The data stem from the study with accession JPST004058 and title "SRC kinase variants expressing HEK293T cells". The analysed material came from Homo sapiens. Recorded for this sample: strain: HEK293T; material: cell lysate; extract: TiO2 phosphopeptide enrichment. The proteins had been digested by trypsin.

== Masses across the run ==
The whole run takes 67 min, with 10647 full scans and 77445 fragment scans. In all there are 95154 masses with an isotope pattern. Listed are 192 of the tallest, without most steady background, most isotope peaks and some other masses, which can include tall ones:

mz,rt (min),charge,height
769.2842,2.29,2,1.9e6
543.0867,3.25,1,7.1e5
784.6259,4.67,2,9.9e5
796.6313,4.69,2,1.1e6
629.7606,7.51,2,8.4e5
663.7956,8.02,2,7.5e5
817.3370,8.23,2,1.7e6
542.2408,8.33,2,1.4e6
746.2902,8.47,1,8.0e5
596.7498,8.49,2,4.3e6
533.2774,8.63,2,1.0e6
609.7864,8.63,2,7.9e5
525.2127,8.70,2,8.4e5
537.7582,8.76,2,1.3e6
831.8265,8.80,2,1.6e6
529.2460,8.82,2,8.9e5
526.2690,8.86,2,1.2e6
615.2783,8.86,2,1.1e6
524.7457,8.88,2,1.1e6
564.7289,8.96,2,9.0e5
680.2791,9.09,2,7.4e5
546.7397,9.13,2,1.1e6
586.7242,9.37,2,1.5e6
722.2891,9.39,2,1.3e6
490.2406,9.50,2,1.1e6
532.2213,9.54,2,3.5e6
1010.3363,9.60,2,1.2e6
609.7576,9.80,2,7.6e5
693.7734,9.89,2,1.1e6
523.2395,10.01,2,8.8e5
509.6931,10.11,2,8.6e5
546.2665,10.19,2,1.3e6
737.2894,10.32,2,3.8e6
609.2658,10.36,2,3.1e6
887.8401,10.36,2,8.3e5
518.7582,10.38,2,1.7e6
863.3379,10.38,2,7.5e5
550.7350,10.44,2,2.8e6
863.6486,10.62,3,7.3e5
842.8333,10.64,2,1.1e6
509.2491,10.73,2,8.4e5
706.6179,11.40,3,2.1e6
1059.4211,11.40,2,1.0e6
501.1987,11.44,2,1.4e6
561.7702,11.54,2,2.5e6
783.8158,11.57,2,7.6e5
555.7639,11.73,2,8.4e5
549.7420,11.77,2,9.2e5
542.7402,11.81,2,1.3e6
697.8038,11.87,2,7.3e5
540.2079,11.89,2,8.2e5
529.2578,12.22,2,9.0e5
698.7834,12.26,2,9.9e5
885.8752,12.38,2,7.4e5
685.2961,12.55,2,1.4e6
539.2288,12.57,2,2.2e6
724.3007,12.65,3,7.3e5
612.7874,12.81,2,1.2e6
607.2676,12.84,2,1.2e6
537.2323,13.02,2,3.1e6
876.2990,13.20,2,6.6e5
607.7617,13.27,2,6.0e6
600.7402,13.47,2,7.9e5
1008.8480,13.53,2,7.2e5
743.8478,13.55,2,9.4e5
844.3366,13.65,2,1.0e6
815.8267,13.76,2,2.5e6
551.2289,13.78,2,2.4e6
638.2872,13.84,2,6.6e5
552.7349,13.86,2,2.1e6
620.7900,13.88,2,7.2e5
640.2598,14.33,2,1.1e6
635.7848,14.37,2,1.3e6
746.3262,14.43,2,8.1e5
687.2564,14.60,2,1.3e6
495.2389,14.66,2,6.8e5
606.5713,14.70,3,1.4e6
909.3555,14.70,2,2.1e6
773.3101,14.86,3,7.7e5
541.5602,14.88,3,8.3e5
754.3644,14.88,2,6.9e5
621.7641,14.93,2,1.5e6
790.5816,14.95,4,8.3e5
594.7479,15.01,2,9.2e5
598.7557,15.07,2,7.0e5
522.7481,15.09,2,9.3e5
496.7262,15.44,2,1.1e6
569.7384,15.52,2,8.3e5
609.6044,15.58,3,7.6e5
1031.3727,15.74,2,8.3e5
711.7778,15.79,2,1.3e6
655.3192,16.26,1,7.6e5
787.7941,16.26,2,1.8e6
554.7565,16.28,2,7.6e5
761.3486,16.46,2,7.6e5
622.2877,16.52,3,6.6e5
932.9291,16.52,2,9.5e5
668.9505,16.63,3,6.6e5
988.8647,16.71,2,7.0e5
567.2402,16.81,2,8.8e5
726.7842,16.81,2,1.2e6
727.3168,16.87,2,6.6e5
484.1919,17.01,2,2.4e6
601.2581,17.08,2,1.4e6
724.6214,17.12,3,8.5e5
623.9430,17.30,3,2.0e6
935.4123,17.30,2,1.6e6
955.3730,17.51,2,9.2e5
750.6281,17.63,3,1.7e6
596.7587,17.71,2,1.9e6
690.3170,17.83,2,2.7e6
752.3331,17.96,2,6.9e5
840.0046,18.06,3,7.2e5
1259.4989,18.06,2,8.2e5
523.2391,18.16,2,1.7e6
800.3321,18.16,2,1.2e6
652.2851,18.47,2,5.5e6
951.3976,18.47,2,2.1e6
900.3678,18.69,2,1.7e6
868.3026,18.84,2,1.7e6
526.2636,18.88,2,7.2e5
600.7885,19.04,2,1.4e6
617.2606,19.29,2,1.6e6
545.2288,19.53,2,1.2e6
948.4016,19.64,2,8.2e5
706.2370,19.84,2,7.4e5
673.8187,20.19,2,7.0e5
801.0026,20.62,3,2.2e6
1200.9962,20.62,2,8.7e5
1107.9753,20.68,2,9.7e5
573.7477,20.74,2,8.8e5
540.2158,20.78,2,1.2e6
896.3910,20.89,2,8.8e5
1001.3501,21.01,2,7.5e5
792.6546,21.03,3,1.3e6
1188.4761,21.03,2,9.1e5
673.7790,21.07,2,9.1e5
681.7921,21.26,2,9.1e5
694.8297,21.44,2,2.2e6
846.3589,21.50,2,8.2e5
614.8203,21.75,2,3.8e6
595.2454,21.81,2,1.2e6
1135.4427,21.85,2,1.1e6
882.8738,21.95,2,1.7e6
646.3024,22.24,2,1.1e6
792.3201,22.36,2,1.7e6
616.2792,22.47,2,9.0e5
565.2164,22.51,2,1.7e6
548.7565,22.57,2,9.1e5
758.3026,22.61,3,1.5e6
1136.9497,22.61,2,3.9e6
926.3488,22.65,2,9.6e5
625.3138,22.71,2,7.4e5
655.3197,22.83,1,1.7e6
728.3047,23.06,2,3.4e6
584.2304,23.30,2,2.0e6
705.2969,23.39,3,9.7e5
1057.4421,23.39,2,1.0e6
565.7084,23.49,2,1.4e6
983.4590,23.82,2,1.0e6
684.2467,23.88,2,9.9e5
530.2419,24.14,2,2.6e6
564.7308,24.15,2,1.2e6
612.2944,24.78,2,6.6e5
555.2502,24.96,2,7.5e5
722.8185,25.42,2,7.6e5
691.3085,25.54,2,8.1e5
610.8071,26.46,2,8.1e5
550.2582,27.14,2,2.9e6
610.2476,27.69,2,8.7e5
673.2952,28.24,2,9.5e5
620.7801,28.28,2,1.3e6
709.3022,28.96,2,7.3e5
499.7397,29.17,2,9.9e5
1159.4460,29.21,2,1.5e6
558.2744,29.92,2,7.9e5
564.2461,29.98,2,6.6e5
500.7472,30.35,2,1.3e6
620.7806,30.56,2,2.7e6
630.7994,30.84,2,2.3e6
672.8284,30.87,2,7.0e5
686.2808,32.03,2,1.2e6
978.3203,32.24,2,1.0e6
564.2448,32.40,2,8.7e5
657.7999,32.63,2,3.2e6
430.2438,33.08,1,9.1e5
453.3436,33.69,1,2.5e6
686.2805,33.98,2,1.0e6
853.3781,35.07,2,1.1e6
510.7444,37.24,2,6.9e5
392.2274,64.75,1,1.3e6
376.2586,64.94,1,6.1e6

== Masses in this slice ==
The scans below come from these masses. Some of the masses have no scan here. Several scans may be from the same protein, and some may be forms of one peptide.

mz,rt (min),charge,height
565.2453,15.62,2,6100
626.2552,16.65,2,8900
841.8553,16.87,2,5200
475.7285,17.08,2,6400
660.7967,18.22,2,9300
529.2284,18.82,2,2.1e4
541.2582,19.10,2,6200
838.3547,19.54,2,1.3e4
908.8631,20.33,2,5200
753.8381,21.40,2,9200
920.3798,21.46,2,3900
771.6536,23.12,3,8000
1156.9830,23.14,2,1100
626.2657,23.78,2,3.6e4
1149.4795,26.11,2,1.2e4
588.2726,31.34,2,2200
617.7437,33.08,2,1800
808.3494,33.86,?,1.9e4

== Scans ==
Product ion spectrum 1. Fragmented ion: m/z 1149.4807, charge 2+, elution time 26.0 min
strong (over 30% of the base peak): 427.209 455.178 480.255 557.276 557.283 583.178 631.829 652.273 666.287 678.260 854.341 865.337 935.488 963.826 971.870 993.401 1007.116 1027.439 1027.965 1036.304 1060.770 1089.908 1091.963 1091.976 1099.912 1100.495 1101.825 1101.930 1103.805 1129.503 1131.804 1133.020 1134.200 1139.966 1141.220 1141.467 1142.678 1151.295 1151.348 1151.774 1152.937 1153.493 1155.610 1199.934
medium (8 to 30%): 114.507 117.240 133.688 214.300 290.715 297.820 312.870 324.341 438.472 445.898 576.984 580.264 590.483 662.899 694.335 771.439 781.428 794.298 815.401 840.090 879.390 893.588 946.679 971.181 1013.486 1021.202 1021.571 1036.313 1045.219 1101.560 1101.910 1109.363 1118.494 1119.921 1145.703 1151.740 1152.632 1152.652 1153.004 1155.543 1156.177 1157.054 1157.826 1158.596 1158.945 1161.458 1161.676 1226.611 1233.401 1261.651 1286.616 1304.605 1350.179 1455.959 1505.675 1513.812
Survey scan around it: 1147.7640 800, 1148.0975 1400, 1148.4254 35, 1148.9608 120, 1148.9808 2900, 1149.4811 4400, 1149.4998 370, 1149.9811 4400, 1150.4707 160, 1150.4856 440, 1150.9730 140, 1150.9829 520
Assignment: DMGSC[+57.0215]EIY[+79.9663]PQTIQHNPNGR selected as M+1 - very low
Source protein: Coatomer subunit beta' (COPB2, P35606), if the peptide is right
Labelled peaks:
557.28: y5
694.34: y6
935.49: y8
1036.31: b8
1139.97: parent-H2O++
1261.65: y11

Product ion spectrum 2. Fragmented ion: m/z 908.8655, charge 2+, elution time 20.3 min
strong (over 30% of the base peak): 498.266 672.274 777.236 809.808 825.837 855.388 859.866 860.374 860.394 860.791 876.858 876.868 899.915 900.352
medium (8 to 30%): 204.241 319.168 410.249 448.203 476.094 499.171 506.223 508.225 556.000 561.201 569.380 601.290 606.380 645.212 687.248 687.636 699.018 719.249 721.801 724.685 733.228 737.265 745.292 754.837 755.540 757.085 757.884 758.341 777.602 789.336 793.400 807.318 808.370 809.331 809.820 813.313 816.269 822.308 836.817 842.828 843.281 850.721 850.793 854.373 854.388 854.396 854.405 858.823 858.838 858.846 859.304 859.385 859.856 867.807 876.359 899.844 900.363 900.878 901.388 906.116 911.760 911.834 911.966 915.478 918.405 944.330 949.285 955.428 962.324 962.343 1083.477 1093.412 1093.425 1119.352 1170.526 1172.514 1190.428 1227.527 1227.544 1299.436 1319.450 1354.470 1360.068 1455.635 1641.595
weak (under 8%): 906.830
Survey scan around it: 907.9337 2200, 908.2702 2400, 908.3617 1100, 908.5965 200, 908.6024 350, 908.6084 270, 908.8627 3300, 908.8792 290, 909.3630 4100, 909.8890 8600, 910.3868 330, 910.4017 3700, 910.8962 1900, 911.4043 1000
Assignment: TPM[+15.9949]Y[+79.9663]GSQTPMYGSGSR selected as M+1 - low / T[+79.9663]PM[+15.9949]YGSQTPMYGSGSR selected as M+1 - very low
Source protein: Transcription elongation factor SPT5 (SUPT5H, O00267), if the peptide is right
Labelled peaks (top candidate):
319.17: y3
733.23: b6
843.28: b7-H2O
854.39: y8
855.39: y8 13C
859.39: parent-H3PO4++
876.36: parent-CH4SO++
876.86: parent-CH4SO++ 13C
876.87: parent-CH4SO++ 13C
899.84: parent-NH3++
900.35: parent-NH3++ 13C
944.33: b8-H2O
955.43: y9
962.32: b8
1083.48: y10
1170.53: y11
1190.43: b10
1227.54: y12
1641.60: b15

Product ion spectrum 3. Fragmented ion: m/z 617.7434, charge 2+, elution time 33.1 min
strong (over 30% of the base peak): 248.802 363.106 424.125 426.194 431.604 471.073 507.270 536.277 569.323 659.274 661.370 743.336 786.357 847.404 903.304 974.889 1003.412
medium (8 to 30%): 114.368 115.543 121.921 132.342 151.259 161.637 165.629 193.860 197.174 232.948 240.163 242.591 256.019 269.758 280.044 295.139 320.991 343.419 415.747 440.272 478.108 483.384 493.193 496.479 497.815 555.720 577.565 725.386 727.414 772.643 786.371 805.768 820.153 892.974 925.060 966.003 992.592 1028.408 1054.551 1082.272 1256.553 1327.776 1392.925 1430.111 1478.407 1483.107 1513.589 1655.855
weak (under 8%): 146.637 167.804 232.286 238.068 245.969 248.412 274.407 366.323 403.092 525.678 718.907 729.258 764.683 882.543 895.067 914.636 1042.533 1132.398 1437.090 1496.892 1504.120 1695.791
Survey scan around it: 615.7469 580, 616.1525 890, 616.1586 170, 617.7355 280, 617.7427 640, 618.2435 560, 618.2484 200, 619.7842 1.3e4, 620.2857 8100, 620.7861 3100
Assignment: AC[+57.0215]GC[+57.0215]PLY[+79.9663]WK - high
Source protein: Serine/threonine-protein phosphatase 2A regulatory subunit B'' subunit beta (PPP2R3B, Q9Y5P8)
Labelled peaks:
659.27: b6
786.36: y5
1003.41: y7

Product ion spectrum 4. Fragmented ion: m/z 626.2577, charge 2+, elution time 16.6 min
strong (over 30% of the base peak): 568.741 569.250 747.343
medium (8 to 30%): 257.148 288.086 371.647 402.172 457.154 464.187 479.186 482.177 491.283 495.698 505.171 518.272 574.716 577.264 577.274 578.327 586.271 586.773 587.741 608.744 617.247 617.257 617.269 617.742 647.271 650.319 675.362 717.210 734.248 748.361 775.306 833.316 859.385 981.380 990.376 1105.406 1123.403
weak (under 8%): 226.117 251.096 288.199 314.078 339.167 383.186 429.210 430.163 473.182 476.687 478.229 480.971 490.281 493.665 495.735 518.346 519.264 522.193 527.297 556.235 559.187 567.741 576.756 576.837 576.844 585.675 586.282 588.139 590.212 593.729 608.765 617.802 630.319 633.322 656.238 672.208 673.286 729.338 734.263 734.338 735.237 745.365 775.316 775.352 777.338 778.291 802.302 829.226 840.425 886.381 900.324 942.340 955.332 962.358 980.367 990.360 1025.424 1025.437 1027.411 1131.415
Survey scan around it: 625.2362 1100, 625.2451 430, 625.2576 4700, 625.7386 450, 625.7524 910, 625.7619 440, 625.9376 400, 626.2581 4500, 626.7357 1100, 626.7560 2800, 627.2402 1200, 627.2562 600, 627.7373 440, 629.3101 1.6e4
Assignment: DRFVNDY[+79.9663]DK - very high
Source protein: Reticulocalbin-2 (RCN2, Q14257)
Labelled peaks:
402.17: b3-NH3
482.18: y7-NH3++
490.28: a4
495.70: b7++
505.17: y3
518.27: b4
568.74: y8++
577.26: parent-H3PO4++
588.14: internal NDY[+79.9663]D
617.25: parent-H2O++
617.74: parent-NH3++
717.21: y5-NH3
729.34: b6-H2O
734.25: y5
747.34: b6
833.32: y6
962.36: y7-H2O
980.37: y7
990.38: b7
1105.41: b8

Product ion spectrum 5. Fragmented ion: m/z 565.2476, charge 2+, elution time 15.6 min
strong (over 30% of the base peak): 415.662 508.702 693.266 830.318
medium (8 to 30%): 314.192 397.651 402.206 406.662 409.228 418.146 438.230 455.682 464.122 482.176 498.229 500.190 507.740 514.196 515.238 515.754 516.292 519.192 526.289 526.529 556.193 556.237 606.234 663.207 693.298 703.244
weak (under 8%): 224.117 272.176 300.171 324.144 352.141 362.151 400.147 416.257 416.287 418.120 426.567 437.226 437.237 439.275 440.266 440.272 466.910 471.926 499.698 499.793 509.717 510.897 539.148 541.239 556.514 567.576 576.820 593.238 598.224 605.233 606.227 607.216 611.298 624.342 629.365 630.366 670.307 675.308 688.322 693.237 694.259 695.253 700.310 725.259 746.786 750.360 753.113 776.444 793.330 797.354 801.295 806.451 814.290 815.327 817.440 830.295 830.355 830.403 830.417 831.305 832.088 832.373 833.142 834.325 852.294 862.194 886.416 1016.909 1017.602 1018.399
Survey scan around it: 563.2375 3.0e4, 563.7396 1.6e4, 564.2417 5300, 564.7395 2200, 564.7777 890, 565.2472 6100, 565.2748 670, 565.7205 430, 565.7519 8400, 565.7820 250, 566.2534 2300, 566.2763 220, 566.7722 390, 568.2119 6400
Assignment: IWHSSTY[+79.9663]R - very high
Source protein: Coatomer subunit beta' (COPB2, P35606)
Labelled peaks:
272.18: a2
300.17: b2
406.66: y6-H2O++
409.23: a3
415.66: y6++
418.15: y2
437.23: b3
499.70: y7-H2O++
500.19: y7-NH3++
508.70: y7++
519.19: y3
556.24: parent-H2O++
606.23: y4
611.30: b5
693.27: y5
830.32: y6

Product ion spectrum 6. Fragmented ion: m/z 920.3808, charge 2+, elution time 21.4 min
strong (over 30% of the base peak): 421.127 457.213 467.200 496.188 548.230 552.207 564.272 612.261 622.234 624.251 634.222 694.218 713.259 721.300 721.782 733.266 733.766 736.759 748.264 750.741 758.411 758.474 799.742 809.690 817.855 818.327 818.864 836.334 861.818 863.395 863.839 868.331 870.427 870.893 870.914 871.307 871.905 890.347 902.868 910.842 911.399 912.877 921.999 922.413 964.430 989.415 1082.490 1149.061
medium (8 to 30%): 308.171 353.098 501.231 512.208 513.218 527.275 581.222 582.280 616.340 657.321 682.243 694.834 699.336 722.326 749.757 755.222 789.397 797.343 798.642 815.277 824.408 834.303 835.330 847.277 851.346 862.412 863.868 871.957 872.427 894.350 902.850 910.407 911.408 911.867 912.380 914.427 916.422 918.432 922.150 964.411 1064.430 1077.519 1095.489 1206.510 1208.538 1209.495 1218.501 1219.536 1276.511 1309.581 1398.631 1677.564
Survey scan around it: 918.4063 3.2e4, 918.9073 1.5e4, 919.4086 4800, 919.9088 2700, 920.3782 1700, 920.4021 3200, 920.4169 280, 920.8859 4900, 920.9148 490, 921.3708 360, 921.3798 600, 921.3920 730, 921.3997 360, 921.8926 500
Assignment: LGHY[+79.9663]ATQLQNTY[+79.9663]DR - very high
Source protein: Signal transducer and activator of transcription 5B (STAT5B, P51692)
Labelled peaks:
308.17: b3
622.23: b5
634.22: y4
748.26: y5
834.30: b7-NH3
835.33: y12++
851.35: b7
863.84: y13++
911.87: parent-NH3++
964.43: b8
989.42: y7
1206.51: b10
1218.50: y9

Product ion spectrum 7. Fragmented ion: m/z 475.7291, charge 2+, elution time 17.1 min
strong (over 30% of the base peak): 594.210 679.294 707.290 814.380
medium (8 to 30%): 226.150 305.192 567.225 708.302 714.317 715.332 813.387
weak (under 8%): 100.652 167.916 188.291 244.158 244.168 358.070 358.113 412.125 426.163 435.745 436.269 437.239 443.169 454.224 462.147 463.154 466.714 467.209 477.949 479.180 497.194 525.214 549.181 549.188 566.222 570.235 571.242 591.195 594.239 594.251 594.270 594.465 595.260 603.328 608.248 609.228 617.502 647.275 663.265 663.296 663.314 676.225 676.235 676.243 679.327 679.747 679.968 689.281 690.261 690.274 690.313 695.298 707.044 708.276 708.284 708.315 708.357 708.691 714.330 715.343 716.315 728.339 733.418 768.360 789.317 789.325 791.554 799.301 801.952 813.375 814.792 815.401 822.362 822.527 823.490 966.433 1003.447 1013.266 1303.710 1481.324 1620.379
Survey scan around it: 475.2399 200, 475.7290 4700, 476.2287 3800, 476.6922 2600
Assignment: HVY[+79.9663]NLPK - high
Source protein: Transmembrane protein 209 (TMEM209, Q96SK2)
Labelled peaks:
244.17: y2
462.15: b3-H2O
467.21: parent-NH3++
570.24: internal VY[+79.9663]NL
594.21: b4
679.29: a5
689.28: b5-H2O
690.26: b5-NH3
707.29: b5
714.32: y5
813.39: y6

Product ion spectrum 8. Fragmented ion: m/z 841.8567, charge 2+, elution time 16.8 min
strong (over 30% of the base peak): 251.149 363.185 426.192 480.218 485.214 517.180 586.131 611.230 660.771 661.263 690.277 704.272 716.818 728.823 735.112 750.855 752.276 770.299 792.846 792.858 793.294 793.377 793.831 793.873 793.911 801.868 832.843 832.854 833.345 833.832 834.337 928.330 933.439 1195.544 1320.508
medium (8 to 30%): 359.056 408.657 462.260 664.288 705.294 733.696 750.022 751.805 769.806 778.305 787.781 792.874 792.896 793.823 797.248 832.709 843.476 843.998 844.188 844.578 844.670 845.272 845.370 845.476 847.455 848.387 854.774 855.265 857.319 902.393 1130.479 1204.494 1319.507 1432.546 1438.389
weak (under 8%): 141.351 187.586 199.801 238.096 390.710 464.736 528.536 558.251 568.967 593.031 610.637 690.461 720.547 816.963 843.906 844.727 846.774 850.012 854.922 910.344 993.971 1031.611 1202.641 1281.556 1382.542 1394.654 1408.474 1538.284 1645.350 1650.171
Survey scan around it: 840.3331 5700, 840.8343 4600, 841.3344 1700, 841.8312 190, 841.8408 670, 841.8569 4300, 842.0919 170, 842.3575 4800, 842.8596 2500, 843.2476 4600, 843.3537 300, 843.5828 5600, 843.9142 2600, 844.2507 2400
Assignment: LHNDRVY[+79.9663]Y[+79.9663]VSEK - very high
Source protein: 60S ribosome subunit biogenesis protein NIP7 homolog (NIP7, Q9Y221)
Labelled peaks:
251.15: b2
363.19: y3
462.26: y4
480.22: b4
586.13: internal VY[+79.9663]Y[+79.9663]
611.23: b8++
660.77: b9++
704.27: b10++
705.29: y5
792.86: parent-H3PO4++
832.84: parent-H2O++
833.35: parent-NH3++
1320.51: b9
1432.55: y10

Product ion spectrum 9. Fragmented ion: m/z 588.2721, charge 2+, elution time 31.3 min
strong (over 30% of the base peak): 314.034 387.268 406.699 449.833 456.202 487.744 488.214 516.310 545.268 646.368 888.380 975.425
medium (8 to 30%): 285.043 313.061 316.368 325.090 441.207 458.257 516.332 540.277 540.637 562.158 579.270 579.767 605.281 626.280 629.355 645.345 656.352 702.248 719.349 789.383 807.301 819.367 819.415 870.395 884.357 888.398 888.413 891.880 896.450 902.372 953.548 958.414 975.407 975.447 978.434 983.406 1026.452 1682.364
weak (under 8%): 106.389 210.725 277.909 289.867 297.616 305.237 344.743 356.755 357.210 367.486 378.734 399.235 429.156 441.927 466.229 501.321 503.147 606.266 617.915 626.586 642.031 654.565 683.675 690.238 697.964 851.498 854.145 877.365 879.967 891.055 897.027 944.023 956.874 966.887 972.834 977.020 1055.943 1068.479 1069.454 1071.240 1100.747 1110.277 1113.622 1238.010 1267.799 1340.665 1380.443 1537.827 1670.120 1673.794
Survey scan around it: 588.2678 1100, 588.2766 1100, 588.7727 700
Assignment: SLSY[+79.9663]EELVR - very high
Source protein: Condensin-2 complex subunit H2 (NCAPH2, Q6IBW4)
Labelled peaks:
387.27: y3
488.21: y7++
516.31: y4
579.27: parent-H2O++
579.77: parent-NH3++
645.35: y5
884.36: b7-H2O
888.38: y6
902.37: b7
975.43: y7
983.41: b8-H2O

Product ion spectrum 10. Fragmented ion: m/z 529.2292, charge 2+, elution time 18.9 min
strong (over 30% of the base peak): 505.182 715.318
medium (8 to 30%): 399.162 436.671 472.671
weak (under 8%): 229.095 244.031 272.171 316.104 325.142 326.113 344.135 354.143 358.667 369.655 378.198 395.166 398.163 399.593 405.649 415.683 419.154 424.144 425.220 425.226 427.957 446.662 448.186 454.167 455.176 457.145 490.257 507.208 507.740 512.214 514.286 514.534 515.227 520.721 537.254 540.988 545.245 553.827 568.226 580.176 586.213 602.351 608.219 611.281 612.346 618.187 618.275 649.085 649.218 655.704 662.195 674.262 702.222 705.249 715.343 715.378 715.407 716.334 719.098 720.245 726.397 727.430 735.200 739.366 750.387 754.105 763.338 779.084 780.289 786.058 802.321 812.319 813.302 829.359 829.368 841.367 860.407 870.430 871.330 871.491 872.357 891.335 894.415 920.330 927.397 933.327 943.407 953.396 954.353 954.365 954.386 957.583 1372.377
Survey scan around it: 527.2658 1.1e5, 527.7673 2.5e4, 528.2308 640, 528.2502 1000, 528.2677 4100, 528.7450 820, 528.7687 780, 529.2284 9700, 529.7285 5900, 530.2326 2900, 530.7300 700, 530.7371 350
Assignment: NNNPLY[+79.9663]SR - very high
Source protein: Condensin-2 complex subunit H2 (NCAPH2, Q6IBW4)
Labelled peaks:
229.10: b2
326.11: b3-NH3
505.18: y3
520.72: parent-NH3++
618.28: y4
715.32: y5
829.36: y6
943.41: y7

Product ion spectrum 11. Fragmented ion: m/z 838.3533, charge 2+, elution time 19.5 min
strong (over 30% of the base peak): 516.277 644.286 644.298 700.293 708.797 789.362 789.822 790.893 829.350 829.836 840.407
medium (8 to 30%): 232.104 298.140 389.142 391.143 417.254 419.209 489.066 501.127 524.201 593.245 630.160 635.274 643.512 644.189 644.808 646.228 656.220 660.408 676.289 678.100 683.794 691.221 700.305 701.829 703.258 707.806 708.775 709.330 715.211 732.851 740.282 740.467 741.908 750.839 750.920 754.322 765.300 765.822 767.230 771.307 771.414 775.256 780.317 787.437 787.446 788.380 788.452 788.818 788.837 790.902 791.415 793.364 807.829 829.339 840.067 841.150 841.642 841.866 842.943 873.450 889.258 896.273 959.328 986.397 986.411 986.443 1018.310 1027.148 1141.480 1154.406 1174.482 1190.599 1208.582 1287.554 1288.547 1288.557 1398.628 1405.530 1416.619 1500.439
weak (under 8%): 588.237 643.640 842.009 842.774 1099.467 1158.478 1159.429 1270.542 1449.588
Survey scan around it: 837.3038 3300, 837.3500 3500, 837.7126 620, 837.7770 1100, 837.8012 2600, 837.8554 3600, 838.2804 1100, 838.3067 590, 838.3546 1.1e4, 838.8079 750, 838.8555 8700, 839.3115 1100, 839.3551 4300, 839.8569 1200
Assignment: VC[+57.0215]EPC[+57.0215]Y[+79.9663]EQLNRK - very high
Source protein: Hepatocyte growth factor-regulated tyrosine kinase substrate (HGS, O14964)
Labelled peaks:
389.14: b3
417.25: y3
630.16: internal EPC[+57.0215]Y[+79.9663]
635.27: y9-H2O++
644.29: y9++
646.23: b5
700.29: y10-NH3++
708.80: y10++
765.30: b11++
780.32: y11-NH3++
787.45: y6
788.82: y11++
789.36: parent-H3PO4++
829.35: parent-H2O++
829.84: parent-NH3++
889.26: b6
1018.31: b7
1270.54: y9-NH3
1287.55: y9
1288.55: y9 13C
1288.56: y9 13C
1416.62: y10

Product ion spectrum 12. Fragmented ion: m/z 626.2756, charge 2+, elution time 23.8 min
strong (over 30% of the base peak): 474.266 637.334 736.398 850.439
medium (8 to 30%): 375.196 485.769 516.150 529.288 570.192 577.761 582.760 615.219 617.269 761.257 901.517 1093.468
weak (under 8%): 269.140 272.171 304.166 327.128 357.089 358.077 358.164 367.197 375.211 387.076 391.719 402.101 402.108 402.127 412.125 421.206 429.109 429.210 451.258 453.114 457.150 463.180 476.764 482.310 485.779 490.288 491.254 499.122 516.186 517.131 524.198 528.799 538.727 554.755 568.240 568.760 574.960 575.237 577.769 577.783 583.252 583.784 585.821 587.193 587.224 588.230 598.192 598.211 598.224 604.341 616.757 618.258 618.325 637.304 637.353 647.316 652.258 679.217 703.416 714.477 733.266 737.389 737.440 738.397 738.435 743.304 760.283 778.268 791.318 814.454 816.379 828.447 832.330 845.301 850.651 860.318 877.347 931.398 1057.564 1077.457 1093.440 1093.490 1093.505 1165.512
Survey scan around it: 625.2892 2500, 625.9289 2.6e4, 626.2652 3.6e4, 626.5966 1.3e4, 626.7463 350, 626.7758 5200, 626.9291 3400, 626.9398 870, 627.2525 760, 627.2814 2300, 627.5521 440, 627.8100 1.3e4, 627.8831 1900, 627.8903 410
Assignment: SAY[+79.9663]NVYVAER - very high
Source protein: Transcription factor A, mitochondrial (TFAM, Q00059)
Labelled peaks:
304.17: y2
358.08: internal Y[+79.9663]N
375.20: y3
402.11: b3
457.15: internal Y[+79.9663]NV
474.27: y4
499.12: b4-NH3
516.15: b4
538.73: y8-NH3++
582.76: y9++
587.22: a5
598.19: b5-NH3
615.22: b5
617.27: parent-H2O++
637.33: y5
736.40: y6
760.28: b6-H2O
761.26: b6-NH3
778.27: b6
850.44: y7
860.32: b7-NH3
877.35: b7
1093.47: y8

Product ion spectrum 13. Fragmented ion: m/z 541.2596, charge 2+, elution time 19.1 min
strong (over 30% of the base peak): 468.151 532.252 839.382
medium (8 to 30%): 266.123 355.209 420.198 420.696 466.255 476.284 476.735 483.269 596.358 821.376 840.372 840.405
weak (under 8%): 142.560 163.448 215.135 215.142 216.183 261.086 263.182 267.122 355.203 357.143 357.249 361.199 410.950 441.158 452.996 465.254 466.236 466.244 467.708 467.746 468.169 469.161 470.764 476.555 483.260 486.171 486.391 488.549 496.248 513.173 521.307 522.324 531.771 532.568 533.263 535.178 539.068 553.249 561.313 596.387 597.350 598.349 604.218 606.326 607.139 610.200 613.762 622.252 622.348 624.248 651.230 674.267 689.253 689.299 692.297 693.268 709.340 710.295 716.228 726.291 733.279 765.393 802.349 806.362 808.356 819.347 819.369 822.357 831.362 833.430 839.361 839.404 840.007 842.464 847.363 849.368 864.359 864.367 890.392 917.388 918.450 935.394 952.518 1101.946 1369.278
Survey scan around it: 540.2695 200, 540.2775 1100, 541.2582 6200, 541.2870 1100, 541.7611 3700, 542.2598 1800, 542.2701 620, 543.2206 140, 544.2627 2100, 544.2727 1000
Assignment: ELY[+79.9663]IQHAK - very high
Source protein: Transcription factor A, mitochondrial (TFAM, Q00059)
Labelled peaks:
215.14: a2
266.12: internal QH
355.21: y3
420.20: y6++
466.24: y4-NH3
468.15: b3-H2O
476.74: y7++
483.27: y4
486.17: b3
532.25: parent-H2O++
596.36: y5
822.36: y6-NH3
839.38: y6
864.37: b6
917.39: b7-H2O
935.39: b7

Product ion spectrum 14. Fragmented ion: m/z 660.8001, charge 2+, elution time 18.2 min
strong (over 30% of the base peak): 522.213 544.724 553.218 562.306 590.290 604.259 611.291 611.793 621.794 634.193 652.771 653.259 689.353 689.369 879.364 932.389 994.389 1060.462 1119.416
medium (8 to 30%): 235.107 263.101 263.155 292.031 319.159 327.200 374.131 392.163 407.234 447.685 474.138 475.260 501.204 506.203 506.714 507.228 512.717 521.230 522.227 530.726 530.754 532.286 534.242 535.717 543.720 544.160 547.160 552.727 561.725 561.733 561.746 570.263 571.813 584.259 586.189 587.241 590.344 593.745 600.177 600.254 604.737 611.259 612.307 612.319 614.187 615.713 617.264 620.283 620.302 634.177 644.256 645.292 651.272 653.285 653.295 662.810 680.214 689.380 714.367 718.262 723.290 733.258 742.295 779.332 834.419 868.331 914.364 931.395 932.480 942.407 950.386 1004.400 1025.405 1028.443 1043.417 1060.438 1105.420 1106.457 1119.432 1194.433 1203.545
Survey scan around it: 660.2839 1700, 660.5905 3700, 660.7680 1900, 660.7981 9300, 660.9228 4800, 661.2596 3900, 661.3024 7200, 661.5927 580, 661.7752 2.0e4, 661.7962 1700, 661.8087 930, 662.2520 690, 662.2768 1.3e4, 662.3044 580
Assignment: VVQDTY[+79.9663]QIM[+15.9949]K - high
Source protein: Hepatocyte growth factor-regulated tyrosine kinase substrate (HGS, O14964)
Labelled peaks:
327.20: b3
407.23: y3
552.73: y8-H2O++
553.22: y8-NH3++
561.73: y8++
611.26: y9++
879.36: y6
914.36: b7
994.39: y7
1105.42: y8-NH3

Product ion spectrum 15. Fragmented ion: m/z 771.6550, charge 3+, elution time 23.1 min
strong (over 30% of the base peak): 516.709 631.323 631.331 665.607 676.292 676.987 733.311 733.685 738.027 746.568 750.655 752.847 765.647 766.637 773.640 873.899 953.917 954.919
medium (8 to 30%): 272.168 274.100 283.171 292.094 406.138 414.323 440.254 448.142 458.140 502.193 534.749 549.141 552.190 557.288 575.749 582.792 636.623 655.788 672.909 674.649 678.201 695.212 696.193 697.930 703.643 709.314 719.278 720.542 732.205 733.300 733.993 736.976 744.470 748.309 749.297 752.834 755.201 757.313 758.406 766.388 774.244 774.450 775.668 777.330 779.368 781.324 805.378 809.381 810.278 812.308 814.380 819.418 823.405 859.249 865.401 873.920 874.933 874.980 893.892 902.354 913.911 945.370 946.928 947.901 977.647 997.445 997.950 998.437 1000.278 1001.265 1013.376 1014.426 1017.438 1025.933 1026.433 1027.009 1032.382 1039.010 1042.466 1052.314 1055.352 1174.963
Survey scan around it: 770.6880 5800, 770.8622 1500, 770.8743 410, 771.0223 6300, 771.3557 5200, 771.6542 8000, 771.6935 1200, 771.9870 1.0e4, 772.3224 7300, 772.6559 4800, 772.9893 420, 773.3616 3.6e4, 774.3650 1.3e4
Assignment: DM[+15.9949]GSC[+57.0215]EIY[+79.9663]PQTIQHNPNGR - very high
Source protein: Coatomer subunit beta' (COPB2, P35606)
Labelled peaks:
292.09: a3
549.14: b5-H2O
557.29: y5
582.79: y10++
631.32: y11++
696.19: b6
733.31: y18+++
752.83: y12++
765.65: parent-H2O+++
805.38: y7-NH3
809.38: y13++
865.40: y14-NH3++
873.90: y14++
953.92: y15++
997.45: y16++
997.95: y16++ 13C
1017.44: y17-NH3++
1025.93: y17++
1026.43: y17++ 13C
1052.31: b8

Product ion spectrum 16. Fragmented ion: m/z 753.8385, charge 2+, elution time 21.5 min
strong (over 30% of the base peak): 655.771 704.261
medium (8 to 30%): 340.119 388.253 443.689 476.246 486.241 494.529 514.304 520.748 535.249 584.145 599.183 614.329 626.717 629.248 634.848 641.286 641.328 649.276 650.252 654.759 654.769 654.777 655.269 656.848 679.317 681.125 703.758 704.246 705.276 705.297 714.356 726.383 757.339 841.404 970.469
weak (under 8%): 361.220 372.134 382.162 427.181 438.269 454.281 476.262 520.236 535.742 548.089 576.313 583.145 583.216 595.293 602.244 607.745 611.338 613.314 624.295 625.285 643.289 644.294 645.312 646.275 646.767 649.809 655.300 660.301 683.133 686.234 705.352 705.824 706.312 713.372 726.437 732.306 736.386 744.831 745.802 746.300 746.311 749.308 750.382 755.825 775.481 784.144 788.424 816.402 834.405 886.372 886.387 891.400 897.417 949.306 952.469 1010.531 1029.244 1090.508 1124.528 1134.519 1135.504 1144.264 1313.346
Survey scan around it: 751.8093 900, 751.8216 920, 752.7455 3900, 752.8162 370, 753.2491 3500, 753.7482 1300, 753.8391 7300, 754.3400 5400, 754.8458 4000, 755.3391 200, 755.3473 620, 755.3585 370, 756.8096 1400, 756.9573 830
Assignment: [-17.0265]-QPPDVTENPY[+79.9663]RK - high
Source protein: CWF19-like protein 1 (CWF19L1, Q69YN2)
Labelled peaks:
443.69: y6++
520.24: b5
535.25: y8-NH3++
625.29: y4-H2O
641.29: y10-NH3++
643.29: y4
732.31: b7-H2O
744.83: parent-H2O++
757.34: y5
886.39: y6

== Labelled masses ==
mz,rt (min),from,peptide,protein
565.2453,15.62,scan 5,IWHSSTY[+79.9663]R,COPB2
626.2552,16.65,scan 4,DRFVNDY[+79.9663]DK,RCN2
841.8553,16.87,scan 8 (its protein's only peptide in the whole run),LHNDRVY[+79.9663]Y[+79.9663]VSEK,NIP7 (rests on one peptide)
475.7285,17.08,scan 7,HVY[+79.9663]NLPK,TMEM209
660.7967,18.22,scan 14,VVQDTY[+79.9663]QIM[+15.9949]K,HGS
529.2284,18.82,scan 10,NNNPLY[+79.9663]SR,NCAPH2
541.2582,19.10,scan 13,ELY[+79.9663]IQHAK,TFAM
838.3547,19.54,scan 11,VC[+57.0215]EPC[+57.0215]Y[+79.9663]EQLNRK,HGS
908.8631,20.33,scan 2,TPM[+15.9949]Y[+79.9663]GSQTPMYGSGSR selected as M+1 (only a guess),"SUPT5H, if the peptide is right"
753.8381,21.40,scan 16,[-17.0265]-QPPDVTENPY[+79.9663]RK,CWF19L1
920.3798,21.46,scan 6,LGHY[+79.9663]ATQLQNTY[+79.9663]DR,STAT5B
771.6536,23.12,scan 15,DM[+15.9949]GSC[+57.0215]EIY[+79.9663]PQTIQHNPNGR,COPB2
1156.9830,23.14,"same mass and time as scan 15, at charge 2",DM[+15.9949]GSC[+57.0215]EIY[+79.9663]PQTIQHNPNGR,COPB2
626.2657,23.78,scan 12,SAY[+79.9663]NVYVAER,TFAM
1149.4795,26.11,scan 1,DMGSC[+57.0215]EIY[+79.9663]PQTIQHNPNGR selected as M+1 (only a guess),"COPB2, if the peptide is right"
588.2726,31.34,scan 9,SLSY[+79.9663]EELVR,NCAPH2
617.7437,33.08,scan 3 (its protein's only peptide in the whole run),AC[+57.0215]GC[+57.0215]PLY[+79.9663]WK,PPP2R3B (rests on one peptide)
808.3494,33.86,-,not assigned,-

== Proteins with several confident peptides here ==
- Scans 5 and 15: 2 peptides of Coatomer subunit beta' (COPB2, P35606). These scans cover residues 255-262 and 347-365 of its 906 residues. Scan 1 may belong here too.
- Scans 9 and 10: 2 peptides of Condensin-2 complex subunit H2 (NCAPH2, Q6IBW4). These scans cover residues 161-168 and 464-472 of its 605 residues.
- Scans 11 and 14: 2 peptides of Hepatocyte growth factor-regulated tyrosine kinase substrate (HGS, O14964). These scans cover residues 127-136 and 211-222 of its 777 residues.
- Scans 12 and 13: 2 peptides of Transcription factor A, mitochondrial (TFAM, Q00059). These scans cover residues 160-169 and 198-205 of its 246 residues.